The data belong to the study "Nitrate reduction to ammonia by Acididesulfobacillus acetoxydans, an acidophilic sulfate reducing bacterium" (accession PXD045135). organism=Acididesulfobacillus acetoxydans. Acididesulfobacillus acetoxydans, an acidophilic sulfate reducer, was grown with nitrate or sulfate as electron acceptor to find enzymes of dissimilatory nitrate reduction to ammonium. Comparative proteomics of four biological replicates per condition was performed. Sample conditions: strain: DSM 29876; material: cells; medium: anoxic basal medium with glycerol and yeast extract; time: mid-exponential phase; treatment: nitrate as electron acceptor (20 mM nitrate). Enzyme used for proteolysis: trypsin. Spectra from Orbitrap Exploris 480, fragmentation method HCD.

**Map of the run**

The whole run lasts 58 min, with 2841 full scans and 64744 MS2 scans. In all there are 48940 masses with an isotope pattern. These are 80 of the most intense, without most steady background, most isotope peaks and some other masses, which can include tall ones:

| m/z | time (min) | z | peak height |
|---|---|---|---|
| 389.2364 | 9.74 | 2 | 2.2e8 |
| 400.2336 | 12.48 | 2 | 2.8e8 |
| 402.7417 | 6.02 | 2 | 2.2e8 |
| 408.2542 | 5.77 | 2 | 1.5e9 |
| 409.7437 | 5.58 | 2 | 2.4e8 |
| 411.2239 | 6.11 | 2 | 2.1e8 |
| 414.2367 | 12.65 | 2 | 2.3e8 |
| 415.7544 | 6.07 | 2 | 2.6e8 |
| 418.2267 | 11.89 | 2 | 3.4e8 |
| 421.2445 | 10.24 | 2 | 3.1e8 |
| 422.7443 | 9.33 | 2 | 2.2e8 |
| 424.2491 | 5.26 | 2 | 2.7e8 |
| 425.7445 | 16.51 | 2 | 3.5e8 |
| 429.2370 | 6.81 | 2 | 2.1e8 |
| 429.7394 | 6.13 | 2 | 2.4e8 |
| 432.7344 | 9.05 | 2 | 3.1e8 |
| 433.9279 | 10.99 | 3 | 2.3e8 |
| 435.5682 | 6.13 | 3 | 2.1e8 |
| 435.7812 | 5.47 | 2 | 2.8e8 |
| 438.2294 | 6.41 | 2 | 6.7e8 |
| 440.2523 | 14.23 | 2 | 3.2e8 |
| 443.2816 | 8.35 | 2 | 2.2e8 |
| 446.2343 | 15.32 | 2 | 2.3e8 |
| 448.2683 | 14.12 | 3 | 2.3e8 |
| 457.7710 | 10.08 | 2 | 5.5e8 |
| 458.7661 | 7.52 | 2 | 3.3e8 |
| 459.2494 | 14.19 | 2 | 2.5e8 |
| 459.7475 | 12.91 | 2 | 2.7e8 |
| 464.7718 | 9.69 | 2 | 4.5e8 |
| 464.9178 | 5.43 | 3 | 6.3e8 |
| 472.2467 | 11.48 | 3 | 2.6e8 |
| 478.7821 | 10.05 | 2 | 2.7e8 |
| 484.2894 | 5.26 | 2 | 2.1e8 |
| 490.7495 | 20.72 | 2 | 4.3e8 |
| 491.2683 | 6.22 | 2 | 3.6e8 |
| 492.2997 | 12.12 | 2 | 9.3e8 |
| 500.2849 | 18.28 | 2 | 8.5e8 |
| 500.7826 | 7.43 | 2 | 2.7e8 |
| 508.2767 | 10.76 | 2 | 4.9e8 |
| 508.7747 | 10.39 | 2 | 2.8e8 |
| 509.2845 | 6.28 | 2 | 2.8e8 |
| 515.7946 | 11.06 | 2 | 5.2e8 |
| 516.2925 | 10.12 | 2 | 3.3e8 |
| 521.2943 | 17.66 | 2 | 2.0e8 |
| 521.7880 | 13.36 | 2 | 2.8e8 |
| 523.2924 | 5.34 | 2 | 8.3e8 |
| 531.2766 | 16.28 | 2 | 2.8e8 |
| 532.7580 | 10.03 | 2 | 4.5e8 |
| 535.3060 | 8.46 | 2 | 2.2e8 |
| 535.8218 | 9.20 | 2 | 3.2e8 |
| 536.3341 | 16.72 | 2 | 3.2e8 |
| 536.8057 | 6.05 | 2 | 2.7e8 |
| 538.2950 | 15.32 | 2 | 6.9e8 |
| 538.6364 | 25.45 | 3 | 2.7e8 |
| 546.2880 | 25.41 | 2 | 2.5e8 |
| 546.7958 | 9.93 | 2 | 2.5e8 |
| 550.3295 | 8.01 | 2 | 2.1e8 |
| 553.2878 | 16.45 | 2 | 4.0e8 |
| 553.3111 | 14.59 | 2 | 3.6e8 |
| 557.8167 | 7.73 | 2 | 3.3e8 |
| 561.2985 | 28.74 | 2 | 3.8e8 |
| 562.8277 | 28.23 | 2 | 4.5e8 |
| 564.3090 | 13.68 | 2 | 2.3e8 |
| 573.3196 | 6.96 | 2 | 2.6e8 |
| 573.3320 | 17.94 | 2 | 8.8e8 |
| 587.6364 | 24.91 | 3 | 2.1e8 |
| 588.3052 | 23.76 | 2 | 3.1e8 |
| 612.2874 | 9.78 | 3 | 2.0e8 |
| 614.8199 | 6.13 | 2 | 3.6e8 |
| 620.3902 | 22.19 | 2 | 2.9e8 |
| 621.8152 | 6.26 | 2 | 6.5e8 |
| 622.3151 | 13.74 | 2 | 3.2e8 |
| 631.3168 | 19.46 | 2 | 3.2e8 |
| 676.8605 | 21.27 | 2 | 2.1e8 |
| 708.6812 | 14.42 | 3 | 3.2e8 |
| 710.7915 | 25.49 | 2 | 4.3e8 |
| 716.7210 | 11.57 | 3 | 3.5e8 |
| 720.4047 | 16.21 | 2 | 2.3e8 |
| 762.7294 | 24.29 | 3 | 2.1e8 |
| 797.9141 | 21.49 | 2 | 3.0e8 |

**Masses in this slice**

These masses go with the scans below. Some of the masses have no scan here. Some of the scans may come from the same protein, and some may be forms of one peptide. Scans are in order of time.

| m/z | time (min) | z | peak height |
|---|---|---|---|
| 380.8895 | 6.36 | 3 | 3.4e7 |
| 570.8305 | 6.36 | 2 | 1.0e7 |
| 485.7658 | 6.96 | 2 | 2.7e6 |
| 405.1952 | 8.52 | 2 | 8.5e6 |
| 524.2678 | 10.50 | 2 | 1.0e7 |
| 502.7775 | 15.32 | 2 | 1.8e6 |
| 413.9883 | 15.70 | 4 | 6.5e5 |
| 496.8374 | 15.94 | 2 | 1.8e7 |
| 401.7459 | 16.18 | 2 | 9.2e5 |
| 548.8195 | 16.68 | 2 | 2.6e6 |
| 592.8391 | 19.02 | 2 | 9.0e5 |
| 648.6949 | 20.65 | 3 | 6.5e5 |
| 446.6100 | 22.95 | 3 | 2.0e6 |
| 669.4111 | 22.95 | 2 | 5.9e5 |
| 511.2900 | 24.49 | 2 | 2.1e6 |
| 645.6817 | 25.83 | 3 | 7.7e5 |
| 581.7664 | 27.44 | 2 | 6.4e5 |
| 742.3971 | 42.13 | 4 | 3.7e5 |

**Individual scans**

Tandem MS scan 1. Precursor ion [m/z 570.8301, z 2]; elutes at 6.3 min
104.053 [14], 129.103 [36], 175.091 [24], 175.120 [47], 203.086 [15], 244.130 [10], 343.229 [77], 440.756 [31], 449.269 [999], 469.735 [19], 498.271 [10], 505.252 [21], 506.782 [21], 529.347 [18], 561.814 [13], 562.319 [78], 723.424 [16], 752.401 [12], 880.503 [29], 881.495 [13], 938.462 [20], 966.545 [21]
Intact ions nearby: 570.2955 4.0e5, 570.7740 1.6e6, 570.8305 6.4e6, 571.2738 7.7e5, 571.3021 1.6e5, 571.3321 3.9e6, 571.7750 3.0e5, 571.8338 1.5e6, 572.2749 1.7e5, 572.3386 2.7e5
Candidate peptides:
1. KDPDRLVAAR: firm
From: Glutamine--fructose-6-phosphate aminotransferase [isomerizing] (glmS, A0A8S0VW29)
Matched peaks: 175.120 = y1; 244.130 = b2; 343.229 = y6^2; 440.756 = y8-NH3^2; 449.269 = y8^2; 498.271 = y9-NH3^2; 506.782 = y9^2; 529.347 = y5; 562.319 = parent-NH3^2; 880.503 = y8-NH3; 966.545 = b9

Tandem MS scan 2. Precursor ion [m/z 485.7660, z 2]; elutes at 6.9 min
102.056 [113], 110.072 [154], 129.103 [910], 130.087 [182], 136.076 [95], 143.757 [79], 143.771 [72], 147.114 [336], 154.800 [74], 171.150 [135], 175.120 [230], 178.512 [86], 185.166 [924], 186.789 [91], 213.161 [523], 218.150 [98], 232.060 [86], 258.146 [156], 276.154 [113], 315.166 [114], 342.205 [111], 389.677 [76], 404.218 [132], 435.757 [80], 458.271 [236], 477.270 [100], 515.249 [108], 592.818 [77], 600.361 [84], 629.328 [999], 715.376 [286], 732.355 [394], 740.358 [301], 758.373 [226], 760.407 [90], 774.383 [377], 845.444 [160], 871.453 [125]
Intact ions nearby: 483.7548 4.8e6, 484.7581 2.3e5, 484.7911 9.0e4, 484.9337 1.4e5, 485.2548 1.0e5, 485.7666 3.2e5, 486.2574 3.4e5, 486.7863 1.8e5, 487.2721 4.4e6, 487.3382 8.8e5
Candidate peptides:
1. VLEPQGEAK: firm
From: Molybdopterin oxidoreductase Fe4S4 domain protein (DEACI_0402, A0A8S0Y1P8)
Matched peaks: 102.056 = imm. E; 129.103 = y1-H2O; 130.087 = y1-NH3; 147.114 = y1; 185.166 = a2; 213.161 = b2; 218.150 = y2; 315.166 = y6^2; 342.205 = b3; 404.218 = y4; 515.249 = y5-NH3; 629.328 = y6; 740.358 = y7-H2O; 758.373 = y7; 871.453 = y8

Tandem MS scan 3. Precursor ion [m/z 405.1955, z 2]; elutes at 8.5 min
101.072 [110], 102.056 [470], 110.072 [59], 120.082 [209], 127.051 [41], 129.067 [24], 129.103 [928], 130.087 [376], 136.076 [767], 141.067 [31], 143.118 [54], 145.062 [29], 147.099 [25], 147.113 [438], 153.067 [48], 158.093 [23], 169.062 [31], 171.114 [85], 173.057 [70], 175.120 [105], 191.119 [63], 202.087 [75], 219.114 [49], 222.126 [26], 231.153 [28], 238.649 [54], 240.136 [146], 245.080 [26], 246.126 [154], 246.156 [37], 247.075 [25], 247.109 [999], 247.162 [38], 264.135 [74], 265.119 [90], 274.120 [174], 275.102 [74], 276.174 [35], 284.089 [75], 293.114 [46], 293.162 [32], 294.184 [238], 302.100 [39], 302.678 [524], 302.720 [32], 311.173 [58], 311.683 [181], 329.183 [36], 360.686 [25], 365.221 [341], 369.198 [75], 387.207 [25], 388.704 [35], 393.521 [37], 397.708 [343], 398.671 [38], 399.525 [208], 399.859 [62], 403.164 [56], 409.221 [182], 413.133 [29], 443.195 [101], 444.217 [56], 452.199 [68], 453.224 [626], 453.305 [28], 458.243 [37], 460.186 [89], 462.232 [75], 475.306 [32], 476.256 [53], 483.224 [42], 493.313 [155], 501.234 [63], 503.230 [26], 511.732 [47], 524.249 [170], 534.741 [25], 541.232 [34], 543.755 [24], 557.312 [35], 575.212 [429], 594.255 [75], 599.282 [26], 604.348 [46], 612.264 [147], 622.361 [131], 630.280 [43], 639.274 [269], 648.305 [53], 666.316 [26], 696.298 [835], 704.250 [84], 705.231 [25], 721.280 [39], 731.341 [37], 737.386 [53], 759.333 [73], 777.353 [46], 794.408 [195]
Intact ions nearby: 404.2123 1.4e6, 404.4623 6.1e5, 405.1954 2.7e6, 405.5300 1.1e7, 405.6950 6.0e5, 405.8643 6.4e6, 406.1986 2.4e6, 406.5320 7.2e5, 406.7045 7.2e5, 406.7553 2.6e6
Candidate peptides:
1. LGDDYAR: firm
From: Glutamine--fructose-6-phosphate aminotransferase [isomerizing] (glmS, A0A8S0VW29)
Matched peaks: 136.076 = imm. Y; 143.118 = a2; 158.093 = y1-NH3; 171.114 = b2; 175.120 = y1; 246.156 = y2; 409.221 = y3; 524.249 = y4; 639.274 = y5; 696.298 = y6
Probable co-eluting peptide: QYEGDEKAFK, 3+, precursor 405.53. Ions: 147.113 = y1; 294.184 = y2; 365.221 = y3; 493.313 = y4; 622.361 = y5; 737.386 = y6; 794.408 = y7

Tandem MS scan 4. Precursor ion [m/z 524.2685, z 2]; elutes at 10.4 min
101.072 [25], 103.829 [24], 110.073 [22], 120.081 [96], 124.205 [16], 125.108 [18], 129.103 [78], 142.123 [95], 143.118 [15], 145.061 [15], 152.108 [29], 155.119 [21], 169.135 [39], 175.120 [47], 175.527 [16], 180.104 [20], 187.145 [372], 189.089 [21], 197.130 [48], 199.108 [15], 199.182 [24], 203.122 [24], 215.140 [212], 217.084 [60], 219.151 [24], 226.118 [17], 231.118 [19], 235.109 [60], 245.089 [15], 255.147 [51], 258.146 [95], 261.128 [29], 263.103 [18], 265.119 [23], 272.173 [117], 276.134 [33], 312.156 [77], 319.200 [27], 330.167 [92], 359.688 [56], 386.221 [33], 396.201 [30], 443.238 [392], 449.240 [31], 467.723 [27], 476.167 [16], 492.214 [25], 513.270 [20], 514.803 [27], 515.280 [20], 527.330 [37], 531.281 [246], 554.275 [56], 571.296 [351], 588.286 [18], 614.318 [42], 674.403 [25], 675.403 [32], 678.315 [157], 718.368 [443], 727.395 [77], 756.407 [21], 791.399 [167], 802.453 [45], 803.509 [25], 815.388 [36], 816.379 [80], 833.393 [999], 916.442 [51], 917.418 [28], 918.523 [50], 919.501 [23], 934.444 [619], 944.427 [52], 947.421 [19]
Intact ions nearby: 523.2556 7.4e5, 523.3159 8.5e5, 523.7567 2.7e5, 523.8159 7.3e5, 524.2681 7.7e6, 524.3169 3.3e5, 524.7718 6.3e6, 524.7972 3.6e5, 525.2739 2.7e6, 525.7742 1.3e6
Candidate peptides:
1. ITDFQGNPR: firm
From: Glutamine--fructose-6-phosphate aminotransferase [isomerizing] (glmS, A0A8S0VW29)
Matched peaks: 101.072 = imm. Q; 120.081 = imm. F; 175.120 = y1; 187.145 = a2; 189.089 = internal TD-CO; 197.130 = b2-H2O; 215.140 = b2; 217.084 = internal TD; 235.109 = internal DF-CO; 255.147 = y2-NH3; 263.103 = internal DF; 272.173 = y2; 276.134 = internal FQ; 312.156 = b3-H2O; 330.167 = b3; 359.688 = y6^2; 386.221 = y3; 443.238 = y4; 467.723 = y8^2; 492.214 = internal TDFQ; 554.275 = y5-NH3; 571.296 = y5; 718.368 = y6; 815.388 = y7-H2O; 833.393 = y7; 916.442 = y8-H2O; 917.418 = y8-NH3; 934.444 = y8
Probable co-eluting peptide: SGIIM[+15.9949]PDTAK, 2+, precursor 524.77. Ions: 145.061 = b2; 258.146 = b3; 319.200 = y3; 531.281 = y5; 678.315 = y6; 791.399 = y7

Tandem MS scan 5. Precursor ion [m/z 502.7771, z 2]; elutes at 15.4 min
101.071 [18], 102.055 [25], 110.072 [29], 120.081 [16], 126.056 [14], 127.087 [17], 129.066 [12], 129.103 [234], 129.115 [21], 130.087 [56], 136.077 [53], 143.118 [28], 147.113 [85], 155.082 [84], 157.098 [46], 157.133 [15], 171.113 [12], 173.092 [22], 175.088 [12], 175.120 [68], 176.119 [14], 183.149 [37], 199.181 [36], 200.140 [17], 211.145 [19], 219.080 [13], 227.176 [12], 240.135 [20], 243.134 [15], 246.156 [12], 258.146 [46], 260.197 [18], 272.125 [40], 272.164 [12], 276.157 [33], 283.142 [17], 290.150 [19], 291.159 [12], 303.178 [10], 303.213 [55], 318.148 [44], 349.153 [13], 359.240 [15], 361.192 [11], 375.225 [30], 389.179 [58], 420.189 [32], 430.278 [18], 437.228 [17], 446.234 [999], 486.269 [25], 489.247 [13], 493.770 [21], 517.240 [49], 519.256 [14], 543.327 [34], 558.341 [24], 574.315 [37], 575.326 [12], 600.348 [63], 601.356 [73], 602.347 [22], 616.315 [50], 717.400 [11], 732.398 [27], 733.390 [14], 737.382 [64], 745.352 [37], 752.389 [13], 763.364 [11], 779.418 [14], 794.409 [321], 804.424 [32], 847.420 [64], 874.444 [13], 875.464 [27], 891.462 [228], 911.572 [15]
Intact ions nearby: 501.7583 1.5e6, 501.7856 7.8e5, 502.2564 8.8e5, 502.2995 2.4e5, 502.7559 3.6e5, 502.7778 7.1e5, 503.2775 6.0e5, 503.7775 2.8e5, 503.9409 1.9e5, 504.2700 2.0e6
Candidate peptides: no reliable match

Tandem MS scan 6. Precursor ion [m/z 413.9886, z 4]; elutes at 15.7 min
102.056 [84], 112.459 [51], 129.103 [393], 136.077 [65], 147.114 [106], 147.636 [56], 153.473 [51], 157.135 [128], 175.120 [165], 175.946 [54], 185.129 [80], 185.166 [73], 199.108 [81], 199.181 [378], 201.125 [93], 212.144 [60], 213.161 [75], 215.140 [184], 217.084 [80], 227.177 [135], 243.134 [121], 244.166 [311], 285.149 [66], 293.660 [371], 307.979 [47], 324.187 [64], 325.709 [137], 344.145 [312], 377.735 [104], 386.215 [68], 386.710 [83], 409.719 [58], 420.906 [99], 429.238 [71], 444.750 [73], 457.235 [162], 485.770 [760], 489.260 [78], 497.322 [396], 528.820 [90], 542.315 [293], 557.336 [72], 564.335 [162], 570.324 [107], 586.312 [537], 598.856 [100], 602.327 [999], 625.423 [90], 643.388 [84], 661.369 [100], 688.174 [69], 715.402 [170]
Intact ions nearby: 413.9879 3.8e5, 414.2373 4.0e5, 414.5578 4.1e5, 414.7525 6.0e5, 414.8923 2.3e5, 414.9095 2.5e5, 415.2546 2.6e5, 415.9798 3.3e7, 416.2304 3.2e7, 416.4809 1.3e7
Candidate peptides:
1. IDDILISEEKPKPR: firm
From: Uncharacterized protein (DEACI_2617, A0A8S0XC34)
Matched peaks: 102.056 = imm. E; 175.120 = y1; 201.125 = a2; 324.187 = y8^3; 344.145 = b3; 377.735 = y6^2; 429.238 = a4; 457.235 = b4; 485.770 = y8^2; 497.322 = y4; 542.315 = y9^2; 570.324 = b5; 598.856 = y10^2; 625.423 = y5

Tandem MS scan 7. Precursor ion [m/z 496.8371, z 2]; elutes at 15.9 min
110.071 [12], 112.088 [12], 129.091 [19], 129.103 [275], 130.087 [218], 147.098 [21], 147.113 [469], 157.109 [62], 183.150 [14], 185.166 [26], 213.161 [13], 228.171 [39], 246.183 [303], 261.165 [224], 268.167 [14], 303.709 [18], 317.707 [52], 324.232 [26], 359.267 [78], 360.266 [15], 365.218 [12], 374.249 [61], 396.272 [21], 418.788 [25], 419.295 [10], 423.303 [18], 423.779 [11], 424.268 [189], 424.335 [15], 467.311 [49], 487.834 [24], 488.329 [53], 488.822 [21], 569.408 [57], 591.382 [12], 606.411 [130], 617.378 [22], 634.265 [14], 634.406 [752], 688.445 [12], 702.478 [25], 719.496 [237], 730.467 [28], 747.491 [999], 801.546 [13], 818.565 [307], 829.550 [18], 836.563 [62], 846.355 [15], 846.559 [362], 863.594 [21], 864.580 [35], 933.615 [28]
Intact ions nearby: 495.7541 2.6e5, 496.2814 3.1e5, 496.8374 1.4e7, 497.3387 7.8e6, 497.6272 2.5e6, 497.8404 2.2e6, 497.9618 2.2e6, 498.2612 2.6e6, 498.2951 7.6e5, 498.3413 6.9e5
Candidate peptides:
1. RPAVPILVK: firm
From: Glutamine--fructose-6-phosphate aminotransferase [isomerizing] (glmS, A0A8S0VW29)
Matched peaks: 112.088 = imm. R-NH3; 129.103 = y1-H2O; 130.087 = y1-NH3; 147.113 = y1; 185.166 = internal LV-CO; 213.161 = internal LV; 228.171 = y2-H2O; 246.183 = y2; 261.165 = b5^2; 268.167 = internal PAV; 317.707 = b6^2; 324.232 = internal PIL; 359.267 = y3; 365.218 = internal PAVP; 374.249 = b7^2; 396.272 = a4; 418.788 = y8^2; 423.779 = b8^2; 424.268 = b4; 487.834 = parent-H2O^2; 569.408 = y5; 606.411 = a6; 617.378 = b6-NH3; 634.406 = b6; 719.496 = a7; 730.467 = b7-NH3; 747.491 = b7; 818.565 = a8; 836.563 = y8; 846.559 = b8

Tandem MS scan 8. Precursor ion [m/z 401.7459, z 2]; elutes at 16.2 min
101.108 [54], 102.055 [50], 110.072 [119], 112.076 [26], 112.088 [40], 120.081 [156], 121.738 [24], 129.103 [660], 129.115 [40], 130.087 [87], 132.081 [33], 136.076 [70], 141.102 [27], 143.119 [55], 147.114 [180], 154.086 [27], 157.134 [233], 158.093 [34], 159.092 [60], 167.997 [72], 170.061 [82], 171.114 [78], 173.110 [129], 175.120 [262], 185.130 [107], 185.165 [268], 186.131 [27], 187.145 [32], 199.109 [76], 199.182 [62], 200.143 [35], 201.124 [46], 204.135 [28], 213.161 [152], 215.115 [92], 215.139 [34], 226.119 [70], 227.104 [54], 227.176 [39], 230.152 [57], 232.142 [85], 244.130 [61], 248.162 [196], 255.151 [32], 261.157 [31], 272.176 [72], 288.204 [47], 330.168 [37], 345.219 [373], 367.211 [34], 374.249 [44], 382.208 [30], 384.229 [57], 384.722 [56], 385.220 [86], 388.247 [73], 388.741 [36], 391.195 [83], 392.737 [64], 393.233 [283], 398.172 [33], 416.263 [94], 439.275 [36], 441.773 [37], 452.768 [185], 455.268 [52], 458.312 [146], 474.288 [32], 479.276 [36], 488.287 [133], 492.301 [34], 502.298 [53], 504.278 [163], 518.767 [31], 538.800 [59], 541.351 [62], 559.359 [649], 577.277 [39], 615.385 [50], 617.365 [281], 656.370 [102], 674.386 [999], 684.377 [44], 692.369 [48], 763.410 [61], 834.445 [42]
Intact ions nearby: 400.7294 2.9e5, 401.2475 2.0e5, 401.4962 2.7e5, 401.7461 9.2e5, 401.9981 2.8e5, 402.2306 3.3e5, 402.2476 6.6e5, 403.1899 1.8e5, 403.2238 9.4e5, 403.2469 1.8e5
Candidate peptides:
1. KDTLLGR: firm
From: Glutamine--fructose-6-phosphate aminotransferase [isomerizing] (glmS, A0A8S0VW29)
Matched peaks: 101.108 = a1; 112.088 = imm. R-NH3; 129.115 = imm. R; 158.093 = y1-NH3; 175.120 = y1; 215.115 = y2-NH3; 226.119 = b2-H2O; 227.104 = b2-NH3; 232.142 = y2; 244.130 = b2; 330.168 = internal DTL; 392.737 = parent-H2O^2; 393.233 = parent-NH3^2; 458.312 = y4; 541.351 = y5-H2O; 559.359 = y5; 656.370 = y6-H2O; 674.386 = y6

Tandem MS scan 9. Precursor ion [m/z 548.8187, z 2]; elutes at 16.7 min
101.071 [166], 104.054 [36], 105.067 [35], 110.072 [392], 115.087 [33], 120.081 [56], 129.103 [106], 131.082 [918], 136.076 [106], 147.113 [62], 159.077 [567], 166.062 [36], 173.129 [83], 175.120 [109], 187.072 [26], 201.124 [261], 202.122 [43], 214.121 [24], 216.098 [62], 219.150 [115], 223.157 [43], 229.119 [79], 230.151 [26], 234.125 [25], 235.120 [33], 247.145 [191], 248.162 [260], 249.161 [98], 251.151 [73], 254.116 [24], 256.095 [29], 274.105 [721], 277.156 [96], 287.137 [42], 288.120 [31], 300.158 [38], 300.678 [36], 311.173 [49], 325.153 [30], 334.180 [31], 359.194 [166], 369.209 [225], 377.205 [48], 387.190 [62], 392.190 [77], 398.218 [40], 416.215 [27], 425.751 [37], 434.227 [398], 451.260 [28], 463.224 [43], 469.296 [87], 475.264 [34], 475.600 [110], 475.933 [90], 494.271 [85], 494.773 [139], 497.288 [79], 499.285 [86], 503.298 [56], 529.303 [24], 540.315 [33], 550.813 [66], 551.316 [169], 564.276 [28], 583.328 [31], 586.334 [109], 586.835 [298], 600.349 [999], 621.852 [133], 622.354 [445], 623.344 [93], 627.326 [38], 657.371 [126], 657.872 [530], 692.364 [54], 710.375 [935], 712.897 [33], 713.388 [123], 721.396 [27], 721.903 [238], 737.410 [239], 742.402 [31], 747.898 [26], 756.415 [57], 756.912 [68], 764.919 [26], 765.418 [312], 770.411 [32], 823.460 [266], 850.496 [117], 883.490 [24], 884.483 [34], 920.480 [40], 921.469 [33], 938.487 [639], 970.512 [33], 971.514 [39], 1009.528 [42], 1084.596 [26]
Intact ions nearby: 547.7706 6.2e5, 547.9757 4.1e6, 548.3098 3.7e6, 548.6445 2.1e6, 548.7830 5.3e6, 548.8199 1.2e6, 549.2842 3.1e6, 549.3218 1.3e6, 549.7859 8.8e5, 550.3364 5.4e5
Candidate peptides:
1. VFIHPSLAGR: firm
From: Molybdopterin oxidoreductase Fe4S4 domain protein (DEACI_0402, A0A8S0Y1P8)
Matched peaks: 110.072 = imm. H; 120.081 = imm. F; 175.120 = y1; 219.150 = a2; 247.145 = b2; 300.678 = y6^2; 369.209 = y7^2; 398.218 = internal FIH; 425.751 = y8^2; 469.296 = a4; 497.288 = b4; 499.285 = y9^2; 503.298 = y5; 583.328 = y6-NH3; 600.349 = y6; 737.410 = y7; 850.496 = y8
Probable co-eluting peptide: SADIYLGETK, 2+, precursor 548.78. Ions: 147.113 = y1; 159.077 = b2; 248.162 = y2; 274.105 = b3; 377.205 = y3; 387.190 = b4; 434.227 = y4; 710.375 = y6; 823.460 = y7; 938.487 = y8; 1009.528 = y9

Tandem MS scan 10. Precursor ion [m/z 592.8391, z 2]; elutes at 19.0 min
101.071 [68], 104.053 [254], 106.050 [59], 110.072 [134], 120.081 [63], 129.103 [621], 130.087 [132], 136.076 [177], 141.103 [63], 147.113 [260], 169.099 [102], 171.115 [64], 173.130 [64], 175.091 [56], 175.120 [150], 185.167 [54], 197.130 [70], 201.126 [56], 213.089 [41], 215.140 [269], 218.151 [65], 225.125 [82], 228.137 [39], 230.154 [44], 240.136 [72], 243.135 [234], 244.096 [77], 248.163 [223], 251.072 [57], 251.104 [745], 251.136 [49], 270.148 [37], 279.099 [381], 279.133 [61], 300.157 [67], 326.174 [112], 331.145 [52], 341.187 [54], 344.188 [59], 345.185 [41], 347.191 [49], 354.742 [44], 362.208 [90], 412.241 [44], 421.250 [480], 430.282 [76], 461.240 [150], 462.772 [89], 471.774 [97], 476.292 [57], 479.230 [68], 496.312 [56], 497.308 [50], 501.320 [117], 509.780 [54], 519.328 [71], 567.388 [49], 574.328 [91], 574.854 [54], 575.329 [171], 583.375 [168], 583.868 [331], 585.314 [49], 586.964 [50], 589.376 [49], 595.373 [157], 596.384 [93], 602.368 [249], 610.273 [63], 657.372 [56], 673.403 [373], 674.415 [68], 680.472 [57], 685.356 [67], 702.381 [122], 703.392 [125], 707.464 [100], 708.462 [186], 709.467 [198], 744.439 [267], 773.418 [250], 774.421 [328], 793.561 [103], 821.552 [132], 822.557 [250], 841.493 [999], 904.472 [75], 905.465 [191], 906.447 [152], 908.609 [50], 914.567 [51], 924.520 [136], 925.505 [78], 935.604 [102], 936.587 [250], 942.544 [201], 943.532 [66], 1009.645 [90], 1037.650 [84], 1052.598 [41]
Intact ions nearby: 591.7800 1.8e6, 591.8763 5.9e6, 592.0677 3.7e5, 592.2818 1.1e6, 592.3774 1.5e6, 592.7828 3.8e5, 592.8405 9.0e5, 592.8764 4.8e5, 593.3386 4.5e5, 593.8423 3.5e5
Candidate peptides:
1. ELTPAATAALAR: firm
From: L-lysine 2,3-aminomutase (DEACI_2443, A0A8S0WP87)
Matched peaks: 175.120 = y1; 215.140 = a2; 225.125 = b2-H2O; 240.136 = internal PAA; 243.135 = b2; 270.148 = internal TPA; 326.174 = b3-H2O; 341.187 = internal TPAA; 344.188 = b3; 412.241 = y9-H2O^2; 421.250 = y9^2; 430.282 = y4; 462.772 = y10-H2O^2; 471.774 = y10^2; 501.320 = y5; 602.368 = y6; 673.403 = y7; 744.439 = y8; 841.493 = y9; 924.520 = y10-H2O; 925.505 = y10-NH3; 942.544 = y10

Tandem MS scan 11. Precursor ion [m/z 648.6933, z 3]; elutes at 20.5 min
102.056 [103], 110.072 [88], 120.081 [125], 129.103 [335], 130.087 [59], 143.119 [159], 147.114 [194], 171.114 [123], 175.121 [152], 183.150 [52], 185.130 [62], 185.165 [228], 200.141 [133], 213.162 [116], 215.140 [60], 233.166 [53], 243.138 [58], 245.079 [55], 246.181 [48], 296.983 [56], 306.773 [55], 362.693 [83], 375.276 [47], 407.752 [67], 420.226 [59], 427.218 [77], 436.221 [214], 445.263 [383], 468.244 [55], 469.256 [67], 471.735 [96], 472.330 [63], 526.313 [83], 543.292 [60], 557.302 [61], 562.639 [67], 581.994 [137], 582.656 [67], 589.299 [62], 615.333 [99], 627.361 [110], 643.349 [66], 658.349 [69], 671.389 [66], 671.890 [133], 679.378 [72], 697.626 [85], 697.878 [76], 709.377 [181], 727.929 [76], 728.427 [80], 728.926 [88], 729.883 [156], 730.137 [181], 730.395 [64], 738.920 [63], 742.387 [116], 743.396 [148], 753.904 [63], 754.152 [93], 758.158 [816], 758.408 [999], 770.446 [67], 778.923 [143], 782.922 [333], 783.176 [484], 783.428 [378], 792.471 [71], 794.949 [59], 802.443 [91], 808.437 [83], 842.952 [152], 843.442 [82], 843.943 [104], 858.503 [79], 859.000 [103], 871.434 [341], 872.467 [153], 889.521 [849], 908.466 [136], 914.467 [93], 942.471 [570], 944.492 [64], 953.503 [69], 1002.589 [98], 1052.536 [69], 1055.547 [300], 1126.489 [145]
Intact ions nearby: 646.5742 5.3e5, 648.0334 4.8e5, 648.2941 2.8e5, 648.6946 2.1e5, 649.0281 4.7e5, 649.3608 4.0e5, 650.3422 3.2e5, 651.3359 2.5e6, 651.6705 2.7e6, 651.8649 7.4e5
Candidate peptides:
1. RLAGQTDEALPLEQFKK: firm
From: L-lysine 2,3-aminomutase (DEACI_2443, A0A8S0WP87)
Matched peaks: 102.056 = imm. E; 120.081 = imm. F; 129.103 = y1-H2O; 130.087 = y1-NH3; 147.114 = y1; 362.693 = b7-H2O^2; 427.218 = b8-H2O^2; 436.221 = b8^2; 445.263 = y7^2; 471.735 = b9^2; 526.313 = b5; 627.361 = b6; 679.378 = y5; 697.878 = b13^2; 742.387 = b7; 792.471 = y6; 843.442 = a8; 871.434 = b8; 889.521 = y7; 942.471 = b9; 1002.589 = y8; 1055.547 = b10

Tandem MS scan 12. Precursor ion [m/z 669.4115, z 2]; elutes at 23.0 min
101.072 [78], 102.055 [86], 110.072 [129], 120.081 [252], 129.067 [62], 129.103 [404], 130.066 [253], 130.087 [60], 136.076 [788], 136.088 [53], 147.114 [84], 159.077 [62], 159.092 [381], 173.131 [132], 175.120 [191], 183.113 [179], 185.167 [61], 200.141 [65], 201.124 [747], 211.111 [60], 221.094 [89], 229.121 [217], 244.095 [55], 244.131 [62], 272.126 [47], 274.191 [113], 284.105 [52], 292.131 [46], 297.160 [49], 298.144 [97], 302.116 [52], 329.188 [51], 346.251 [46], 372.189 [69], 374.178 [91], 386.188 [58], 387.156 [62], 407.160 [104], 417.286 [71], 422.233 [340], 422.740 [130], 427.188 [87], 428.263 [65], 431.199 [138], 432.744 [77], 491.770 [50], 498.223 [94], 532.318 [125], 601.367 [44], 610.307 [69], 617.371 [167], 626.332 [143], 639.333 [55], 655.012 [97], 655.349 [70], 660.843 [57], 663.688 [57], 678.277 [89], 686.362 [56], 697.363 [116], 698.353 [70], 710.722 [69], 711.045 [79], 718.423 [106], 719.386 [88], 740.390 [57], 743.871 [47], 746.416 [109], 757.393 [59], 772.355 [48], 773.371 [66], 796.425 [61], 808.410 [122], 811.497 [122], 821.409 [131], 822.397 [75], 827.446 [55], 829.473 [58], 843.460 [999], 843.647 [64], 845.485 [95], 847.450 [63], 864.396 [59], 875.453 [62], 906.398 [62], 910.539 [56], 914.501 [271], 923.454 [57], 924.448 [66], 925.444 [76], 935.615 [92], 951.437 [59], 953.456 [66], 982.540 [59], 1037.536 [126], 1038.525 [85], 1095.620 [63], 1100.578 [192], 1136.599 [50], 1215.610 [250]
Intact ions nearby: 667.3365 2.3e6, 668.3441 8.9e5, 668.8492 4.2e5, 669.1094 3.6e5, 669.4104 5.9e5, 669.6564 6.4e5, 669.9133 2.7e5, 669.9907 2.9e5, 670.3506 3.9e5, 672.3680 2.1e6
Candidate peptides:
1. IGTRVPVVLPMR: good
From: L-lysine 2,3-aminomutase (DEACI_2443, A0A8S0WP87)
Matched peaks: 175.120 = y1; 386.188 = y3-NH3; 428.263 = b4; 811.497 = y7; 910.539 = y8; 935.615 = b9
Probable co-eluting peptide: EVYGADGVDWAPEAEAKAK, 3+, precursor 669.32. Ions: 147.114 = y1; 229.121 = b2; 417.286 = y4; 843.460 = y8; 914.501 = y9; 1100.578 = y10; 1215.610 = y11

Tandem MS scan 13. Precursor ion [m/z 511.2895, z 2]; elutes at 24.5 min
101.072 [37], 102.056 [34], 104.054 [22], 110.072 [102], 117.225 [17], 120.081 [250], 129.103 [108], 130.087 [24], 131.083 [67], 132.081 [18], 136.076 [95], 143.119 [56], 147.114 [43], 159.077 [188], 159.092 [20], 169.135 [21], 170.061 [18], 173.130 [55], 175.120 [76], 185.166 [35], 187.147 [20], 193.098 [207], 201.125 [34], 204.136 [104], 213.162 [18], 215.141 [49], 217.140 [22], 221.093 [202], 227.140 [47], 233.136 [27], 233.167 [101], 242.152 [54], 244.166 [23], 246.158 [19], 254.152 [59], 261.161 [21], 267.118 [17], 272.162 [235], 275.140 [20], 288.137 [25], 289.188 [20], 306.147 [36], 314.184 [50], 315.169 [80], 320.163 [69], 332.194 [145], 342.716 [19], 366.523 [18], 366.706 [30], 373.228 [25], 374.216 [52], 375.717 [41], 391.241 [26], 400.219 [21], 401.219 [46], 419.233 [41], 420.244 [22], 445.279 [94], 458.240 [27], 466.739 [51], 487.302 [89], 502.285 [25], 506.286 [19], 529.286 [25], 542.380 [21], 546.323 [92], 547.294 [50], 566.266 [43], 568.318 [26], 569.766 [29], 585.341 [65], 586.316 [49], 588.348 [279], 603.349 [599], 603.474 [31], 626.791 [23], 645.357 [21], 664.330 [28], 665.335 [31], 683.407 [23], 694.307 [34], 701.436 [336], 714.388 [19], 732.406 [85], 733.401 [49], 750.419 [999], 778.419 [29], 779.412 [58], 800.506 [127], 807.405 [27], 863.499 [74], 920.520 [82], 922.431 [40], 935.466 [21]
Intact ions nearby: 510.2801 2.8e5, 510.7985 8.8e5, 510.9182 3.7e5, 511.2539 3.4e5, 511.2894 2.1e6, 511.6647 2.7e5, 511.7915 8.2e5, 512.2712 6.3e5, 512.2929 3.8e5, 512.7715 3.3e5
Candidate peptides:
1. TGIFGTLQGK: firm
From: Stage IV sporulation protein B (DEACI_2526, A0A8S0XC70)
Matched peaks: 101.072 = imm. Q; 120.081 = imm. F; 129.103 = y1-H2O; 130.087 = y1-NH3; 131.083 = a2; 147.114 = y1; 159.077 = b2; 187.147 = internal TL-CO; 204.136 = y2; 215.141 = internal TL; 233.167 = internal IF-CO; 242.152 = internal LQ; 244.166 = a3; 254.152 = b3-H2O; 261.161 = internal IF; 272.162 = b3; 288.137 = internal FGT-H2O; 306.147 = internal FGT; 314.184 = y3-H2O; 315.169 = y3-NH3; 332.194 = y3; 366.706 = y7-H2O^2; 375.717 = y7^2; 400.219 = internal GTLQ; 401.219 = b4-H2O; 419.233 = b4; 445.279 = y4; 458.240 = b5-H2O; 502.285 = parent-H2O^2; 546.323 = y5; 585.341 = y6-H2O; 586.316 = y6-NH3; 603.349 = y6; 732.406 = y7-H2O; 733.401 = y7-NH3; 750.419 = y7; 863.499 = y8; 920.520 = y9
Probable co-eluting peptide: GYVLTLQAR, 2+, precursor 510.80. Ions: 175.120 = y1; 221.093 = b2; 246.158 = y2; 320.163 = b3; 374.216 = y3; 487.302 = y4; 588.348 = y5; 701.436 = y6; 800.506 = y7

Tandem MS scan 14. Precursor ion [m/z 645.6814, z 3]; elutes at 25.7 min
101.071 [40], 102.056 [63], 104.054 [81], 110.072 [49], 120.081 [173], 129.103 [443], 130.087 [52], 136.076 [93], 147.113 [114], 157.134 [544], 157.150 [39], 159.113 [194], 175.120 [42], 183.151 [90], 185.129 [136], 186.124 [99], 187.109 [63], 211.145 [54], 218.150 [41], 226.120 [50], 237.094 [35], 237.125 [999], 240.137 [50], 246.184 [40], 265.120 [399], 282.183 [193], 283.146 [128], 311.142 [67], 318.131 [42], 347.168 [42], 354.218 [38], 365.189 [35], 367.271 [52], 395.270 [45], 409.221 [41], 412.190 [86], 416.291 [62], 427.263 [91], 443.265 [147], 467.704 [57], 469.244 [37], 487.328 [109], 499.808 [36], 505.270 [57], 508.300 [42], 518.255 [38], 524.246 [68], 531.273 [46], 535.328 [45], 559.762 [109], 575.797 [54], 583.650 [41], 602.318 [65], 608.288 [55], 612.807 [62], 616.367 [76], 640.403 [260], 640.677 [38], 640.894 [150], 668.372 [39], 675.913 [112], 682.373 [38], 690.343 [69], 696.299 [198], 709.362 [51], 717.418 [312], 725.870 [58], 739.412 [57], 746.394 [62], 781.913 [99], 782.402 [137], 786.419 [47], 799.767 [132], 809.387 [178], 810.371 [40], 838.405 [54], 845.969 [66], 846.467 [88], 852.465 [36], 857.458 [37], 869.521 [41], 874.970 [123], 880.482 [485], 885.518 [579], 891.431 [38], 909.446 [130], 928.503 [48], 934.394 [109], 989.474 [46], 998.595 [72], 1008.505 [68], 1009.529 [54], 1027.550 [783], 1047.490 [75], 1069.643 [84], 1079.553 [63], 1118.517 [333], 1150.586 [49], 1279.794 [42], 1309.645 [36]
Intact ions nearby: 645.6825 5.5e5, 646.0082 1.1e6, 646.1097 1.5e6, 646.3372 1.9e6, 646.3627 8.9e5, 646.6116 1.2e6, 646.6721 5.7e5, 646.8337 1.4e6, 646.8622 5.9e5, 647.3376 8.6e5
Relative to scan 3, this peptide measures about 1125.65 Da heavier. Shared peaks include scan 3's y1, y3, y4 and y6.
Candidate peptides:
1. SVGKLAALEEKLGDDYAR: good
From: Glutamine--fructose-6-phosphate aminotransferase [isomerizing] (glmS, A0A8S0VW29)
Matched peaks: 102.056 = imm. E; 136.076 = imm. Y; 159.113 = a2; 175.120 = y1; 187.109 = b2; 226.120 = b3-H2O; 311.142 = y5-H2O^2; 354.218 = b4-H2O; 409.221 = y3; 469.244 = y8^2; 524.246 = y4; 583.650 = y16^3; 690.343 = y12^2; 696.299 = y6; 725.870 = y13^2; 782.402 = y14^2; 809.387 = y7; 846.467 = y15^2; 869.521 = b9; 874.970 = y16^2
Probable co-eluting peptide: MNKAELVAAVAEKTDMSK, 3+, precursor 646.01. Ions: 147.113 = y1; 365.189 = y3; 709.362 = y6; 786.419 = b7; 838.405 = y7; 857.458 = b8; 909.446 = y8; 928.503 = b9; 1008.505 = y9; 1079.553 = y10; 1150.586 = y11

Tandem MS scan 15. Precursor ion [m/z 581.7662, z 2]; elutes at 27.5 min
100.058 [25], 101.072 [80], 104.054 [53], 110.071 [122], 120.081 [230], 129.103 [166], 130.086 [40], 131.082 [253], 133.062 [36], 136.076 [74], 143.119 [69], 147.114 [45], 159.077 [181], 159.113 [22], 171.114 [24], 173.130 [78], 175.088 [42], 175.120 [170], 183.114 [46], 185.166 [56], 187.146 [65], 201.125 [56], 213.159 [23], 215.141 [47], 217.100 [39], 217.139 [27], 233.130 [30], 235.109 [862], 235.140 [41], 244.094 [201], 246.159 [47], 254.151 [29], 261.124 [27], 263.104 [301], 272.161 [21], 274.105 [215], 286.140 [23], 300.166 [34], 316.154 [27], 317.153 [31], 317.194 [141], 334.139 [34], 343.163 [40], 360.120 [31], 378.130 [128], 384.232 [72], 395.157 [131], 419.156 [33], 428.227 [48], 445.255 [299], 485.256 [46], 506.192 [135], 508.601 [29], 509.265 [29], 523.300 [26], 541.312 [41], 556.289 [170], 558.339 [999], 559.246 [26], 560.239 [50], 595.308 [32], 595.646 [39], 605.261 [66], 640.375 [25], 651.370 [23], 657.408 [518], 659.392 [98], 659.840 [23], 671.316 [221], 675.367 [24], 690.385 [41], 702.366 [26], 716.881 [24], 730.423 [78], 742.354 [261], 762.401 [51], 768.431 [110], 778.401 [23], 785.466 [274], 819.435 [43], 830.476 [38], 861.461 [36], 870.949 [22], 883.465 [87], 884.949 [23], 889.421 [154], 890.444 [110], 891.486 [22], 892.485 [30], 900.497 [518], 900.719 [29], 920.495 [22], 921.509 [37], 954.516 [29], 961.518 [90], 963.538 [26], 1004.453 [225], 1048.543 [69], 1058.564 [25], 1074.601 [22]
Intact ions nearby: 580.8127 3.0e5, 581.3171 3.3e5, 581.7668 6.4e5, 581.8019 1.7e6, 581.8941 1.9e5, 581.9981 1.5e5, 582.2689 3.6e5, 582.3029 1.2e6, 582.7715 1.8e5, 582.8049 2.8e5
Candidate peptides:
1. SADFADAYFR: firm
From: Molybdopterin oxidoreductase Fe4S4 domain protein (DEACI_0402, A0A8S0Y1P8)
Matched peaks: 120.081 = imm. F; 131.082 = a2; 136.076 = imm. Y; 159.077 = b2; 175.120 = y1; 274.105 = b3; 334.139 = internal ADF; 485.256 = y3; 556.289 = y4; 671.316 = y5; 742.354 = y6; 889.421 = y7; 1004.453 = y8
Probable co-eluting peptide: DFDQVLQAAR, 2+, precursor 581.80. Ions: 246.159 = y2; 263.104 = b2; 317.194 = y3; 378.130 = b3; 445.255 = y4; 506.192 = b4; 558.339 = y5; 605.261 = b5; 657.408 = y6; 785.466 = y7; 900.497 = y8

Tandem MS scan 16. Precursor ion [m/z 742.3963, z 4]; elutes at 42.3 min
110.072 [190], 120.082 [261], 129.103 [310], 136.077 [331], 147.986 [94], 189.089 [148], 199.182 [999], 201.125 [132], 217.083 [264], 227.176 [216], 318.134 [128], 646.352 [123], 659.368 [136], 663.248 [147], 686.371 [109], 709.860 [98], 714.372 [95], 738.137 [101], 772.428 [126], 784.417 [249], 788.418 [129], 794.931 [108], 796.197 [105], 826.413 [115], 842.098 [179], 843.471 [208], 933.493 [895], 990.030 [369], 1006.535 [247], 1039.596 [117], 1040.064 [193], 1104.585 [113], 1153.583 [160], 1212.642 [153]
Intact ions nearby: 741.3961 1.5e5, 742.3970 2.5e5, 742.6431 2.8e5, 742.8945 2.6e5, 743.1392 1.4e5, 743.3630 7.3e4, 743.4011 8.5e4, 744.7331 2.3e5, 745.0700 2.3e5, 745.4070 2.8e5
Candidate peptides:
1. LISETDTEVLPHLVEHFYAGDLAAAVR: good
From: Glutamine--fructose-6-phosphate aminotransferase [isomerizing] (glmS, A0A8S0VW29)
Matched peaks: 110.072 = imm. H; 120.082 = imm. F; 136.077 = imm. Y; 189.089 = internal SE-CO; 199.182 = a2; 201.125 = internal IS; 217.083 = internal SE; 227.176 = b2; 738.137 = parent-NH3^4; 772.428 = y8; 842.098 = y23^3; 843.471 = y9; 933.493 = y17^2; 990.030 = y18^2; 1006.535 = y10

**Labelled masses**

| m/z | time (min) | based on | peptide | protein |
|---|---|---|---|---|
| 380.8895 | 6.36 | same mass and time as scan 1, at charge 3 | KDPDRLVAAR | glmS |
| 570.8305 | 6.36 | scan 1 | KDPDRLVAAR | glmS |
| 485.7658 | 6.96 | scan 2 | VLEPQGEAK | Molybdopterin oxidoreductase Fe4S4 domain protein (A0A8S0Y1P8) |
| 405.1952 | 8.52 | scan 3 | LGDDYAR | glmS |
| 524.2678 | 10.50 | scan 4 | ITDFQGNPR | glmS |
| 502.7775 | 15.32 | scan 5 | unlabelled | - |
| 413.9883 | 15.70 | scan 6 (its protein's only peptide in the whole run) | IDDILISEEKPKPR | Uncharacterized protein (A0A8S0XC34) (rests on one peptide) |
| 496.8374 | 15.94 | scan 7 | RPAVPILVK | glmS |
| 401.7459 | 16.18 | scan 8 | KDTLLGR | glmS |
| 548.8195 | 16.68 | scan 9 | VFIHPSLAGR | Molybdopterin oxidoreductase Fe4S4 domain protein (A0A8S0Y1P8) |
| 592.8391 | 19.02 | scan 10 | ELTPAATAALAR | L-lysine 2,3-aminomutase (A0A8S0WP87) |
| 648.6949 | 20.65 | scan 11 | RLAGQTDEALPLEQFKK | L-lysine 2,3-aminomutase (A0A8S0WP87) |
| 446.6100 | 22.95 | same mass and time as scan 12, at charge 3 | IGTRVPVVLPMR | L-lysine 2,3-aminomutase (A0A8S0WP87) |
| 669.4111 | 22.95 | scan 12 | IGTRVPVVLPMR | L-lysine 2,3-aminomutase (A0A8S0WP87) |
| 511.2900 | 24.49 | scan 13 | TGIFGTLQGK | Stage IV sporulation protein B (A0A8S0XC70) |
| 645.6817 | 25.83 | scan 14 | SVGKLAALEEKLGDDYAR | glmS |
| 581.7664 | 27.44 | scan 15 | SADFADAYFR | Molybdopterin oxidoreductase Fe4S4 domain protein (A0A8S0Y1P8) |
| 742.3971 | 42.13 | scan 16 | LISETDTEVLPHLVEHFYAGDLAAAVR | glmS |

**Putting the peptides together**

- Scans 1, 3, 4, 7, 8, 14 and 16: 7 peptides of Glutamine--fructose-6-phosphate aminotransferase [isomerizing] (glmS, A0A8S0VW29). These scans cover residues 11-19, 48-65, 121-147, 165-174, 222-230 and 265-271 of its 608 residues.
- Scans 2, 9 and 15: 3 peptides of Molybdopterin oxidoreductase Fe4S4 domain protein (DEACI_0402, A0A8S0Y1P8). These scans cover residues 200-209, 437-445 and 581-590 of its 666 residues.
- Scans 10, 11 and 12: 3 peptides of L-lysine 2,3-aminomutase (DEACI_2443, A0A8S0WP87). These scans cover residues 137-153, 200-211 and 237-248 of its 414 residues.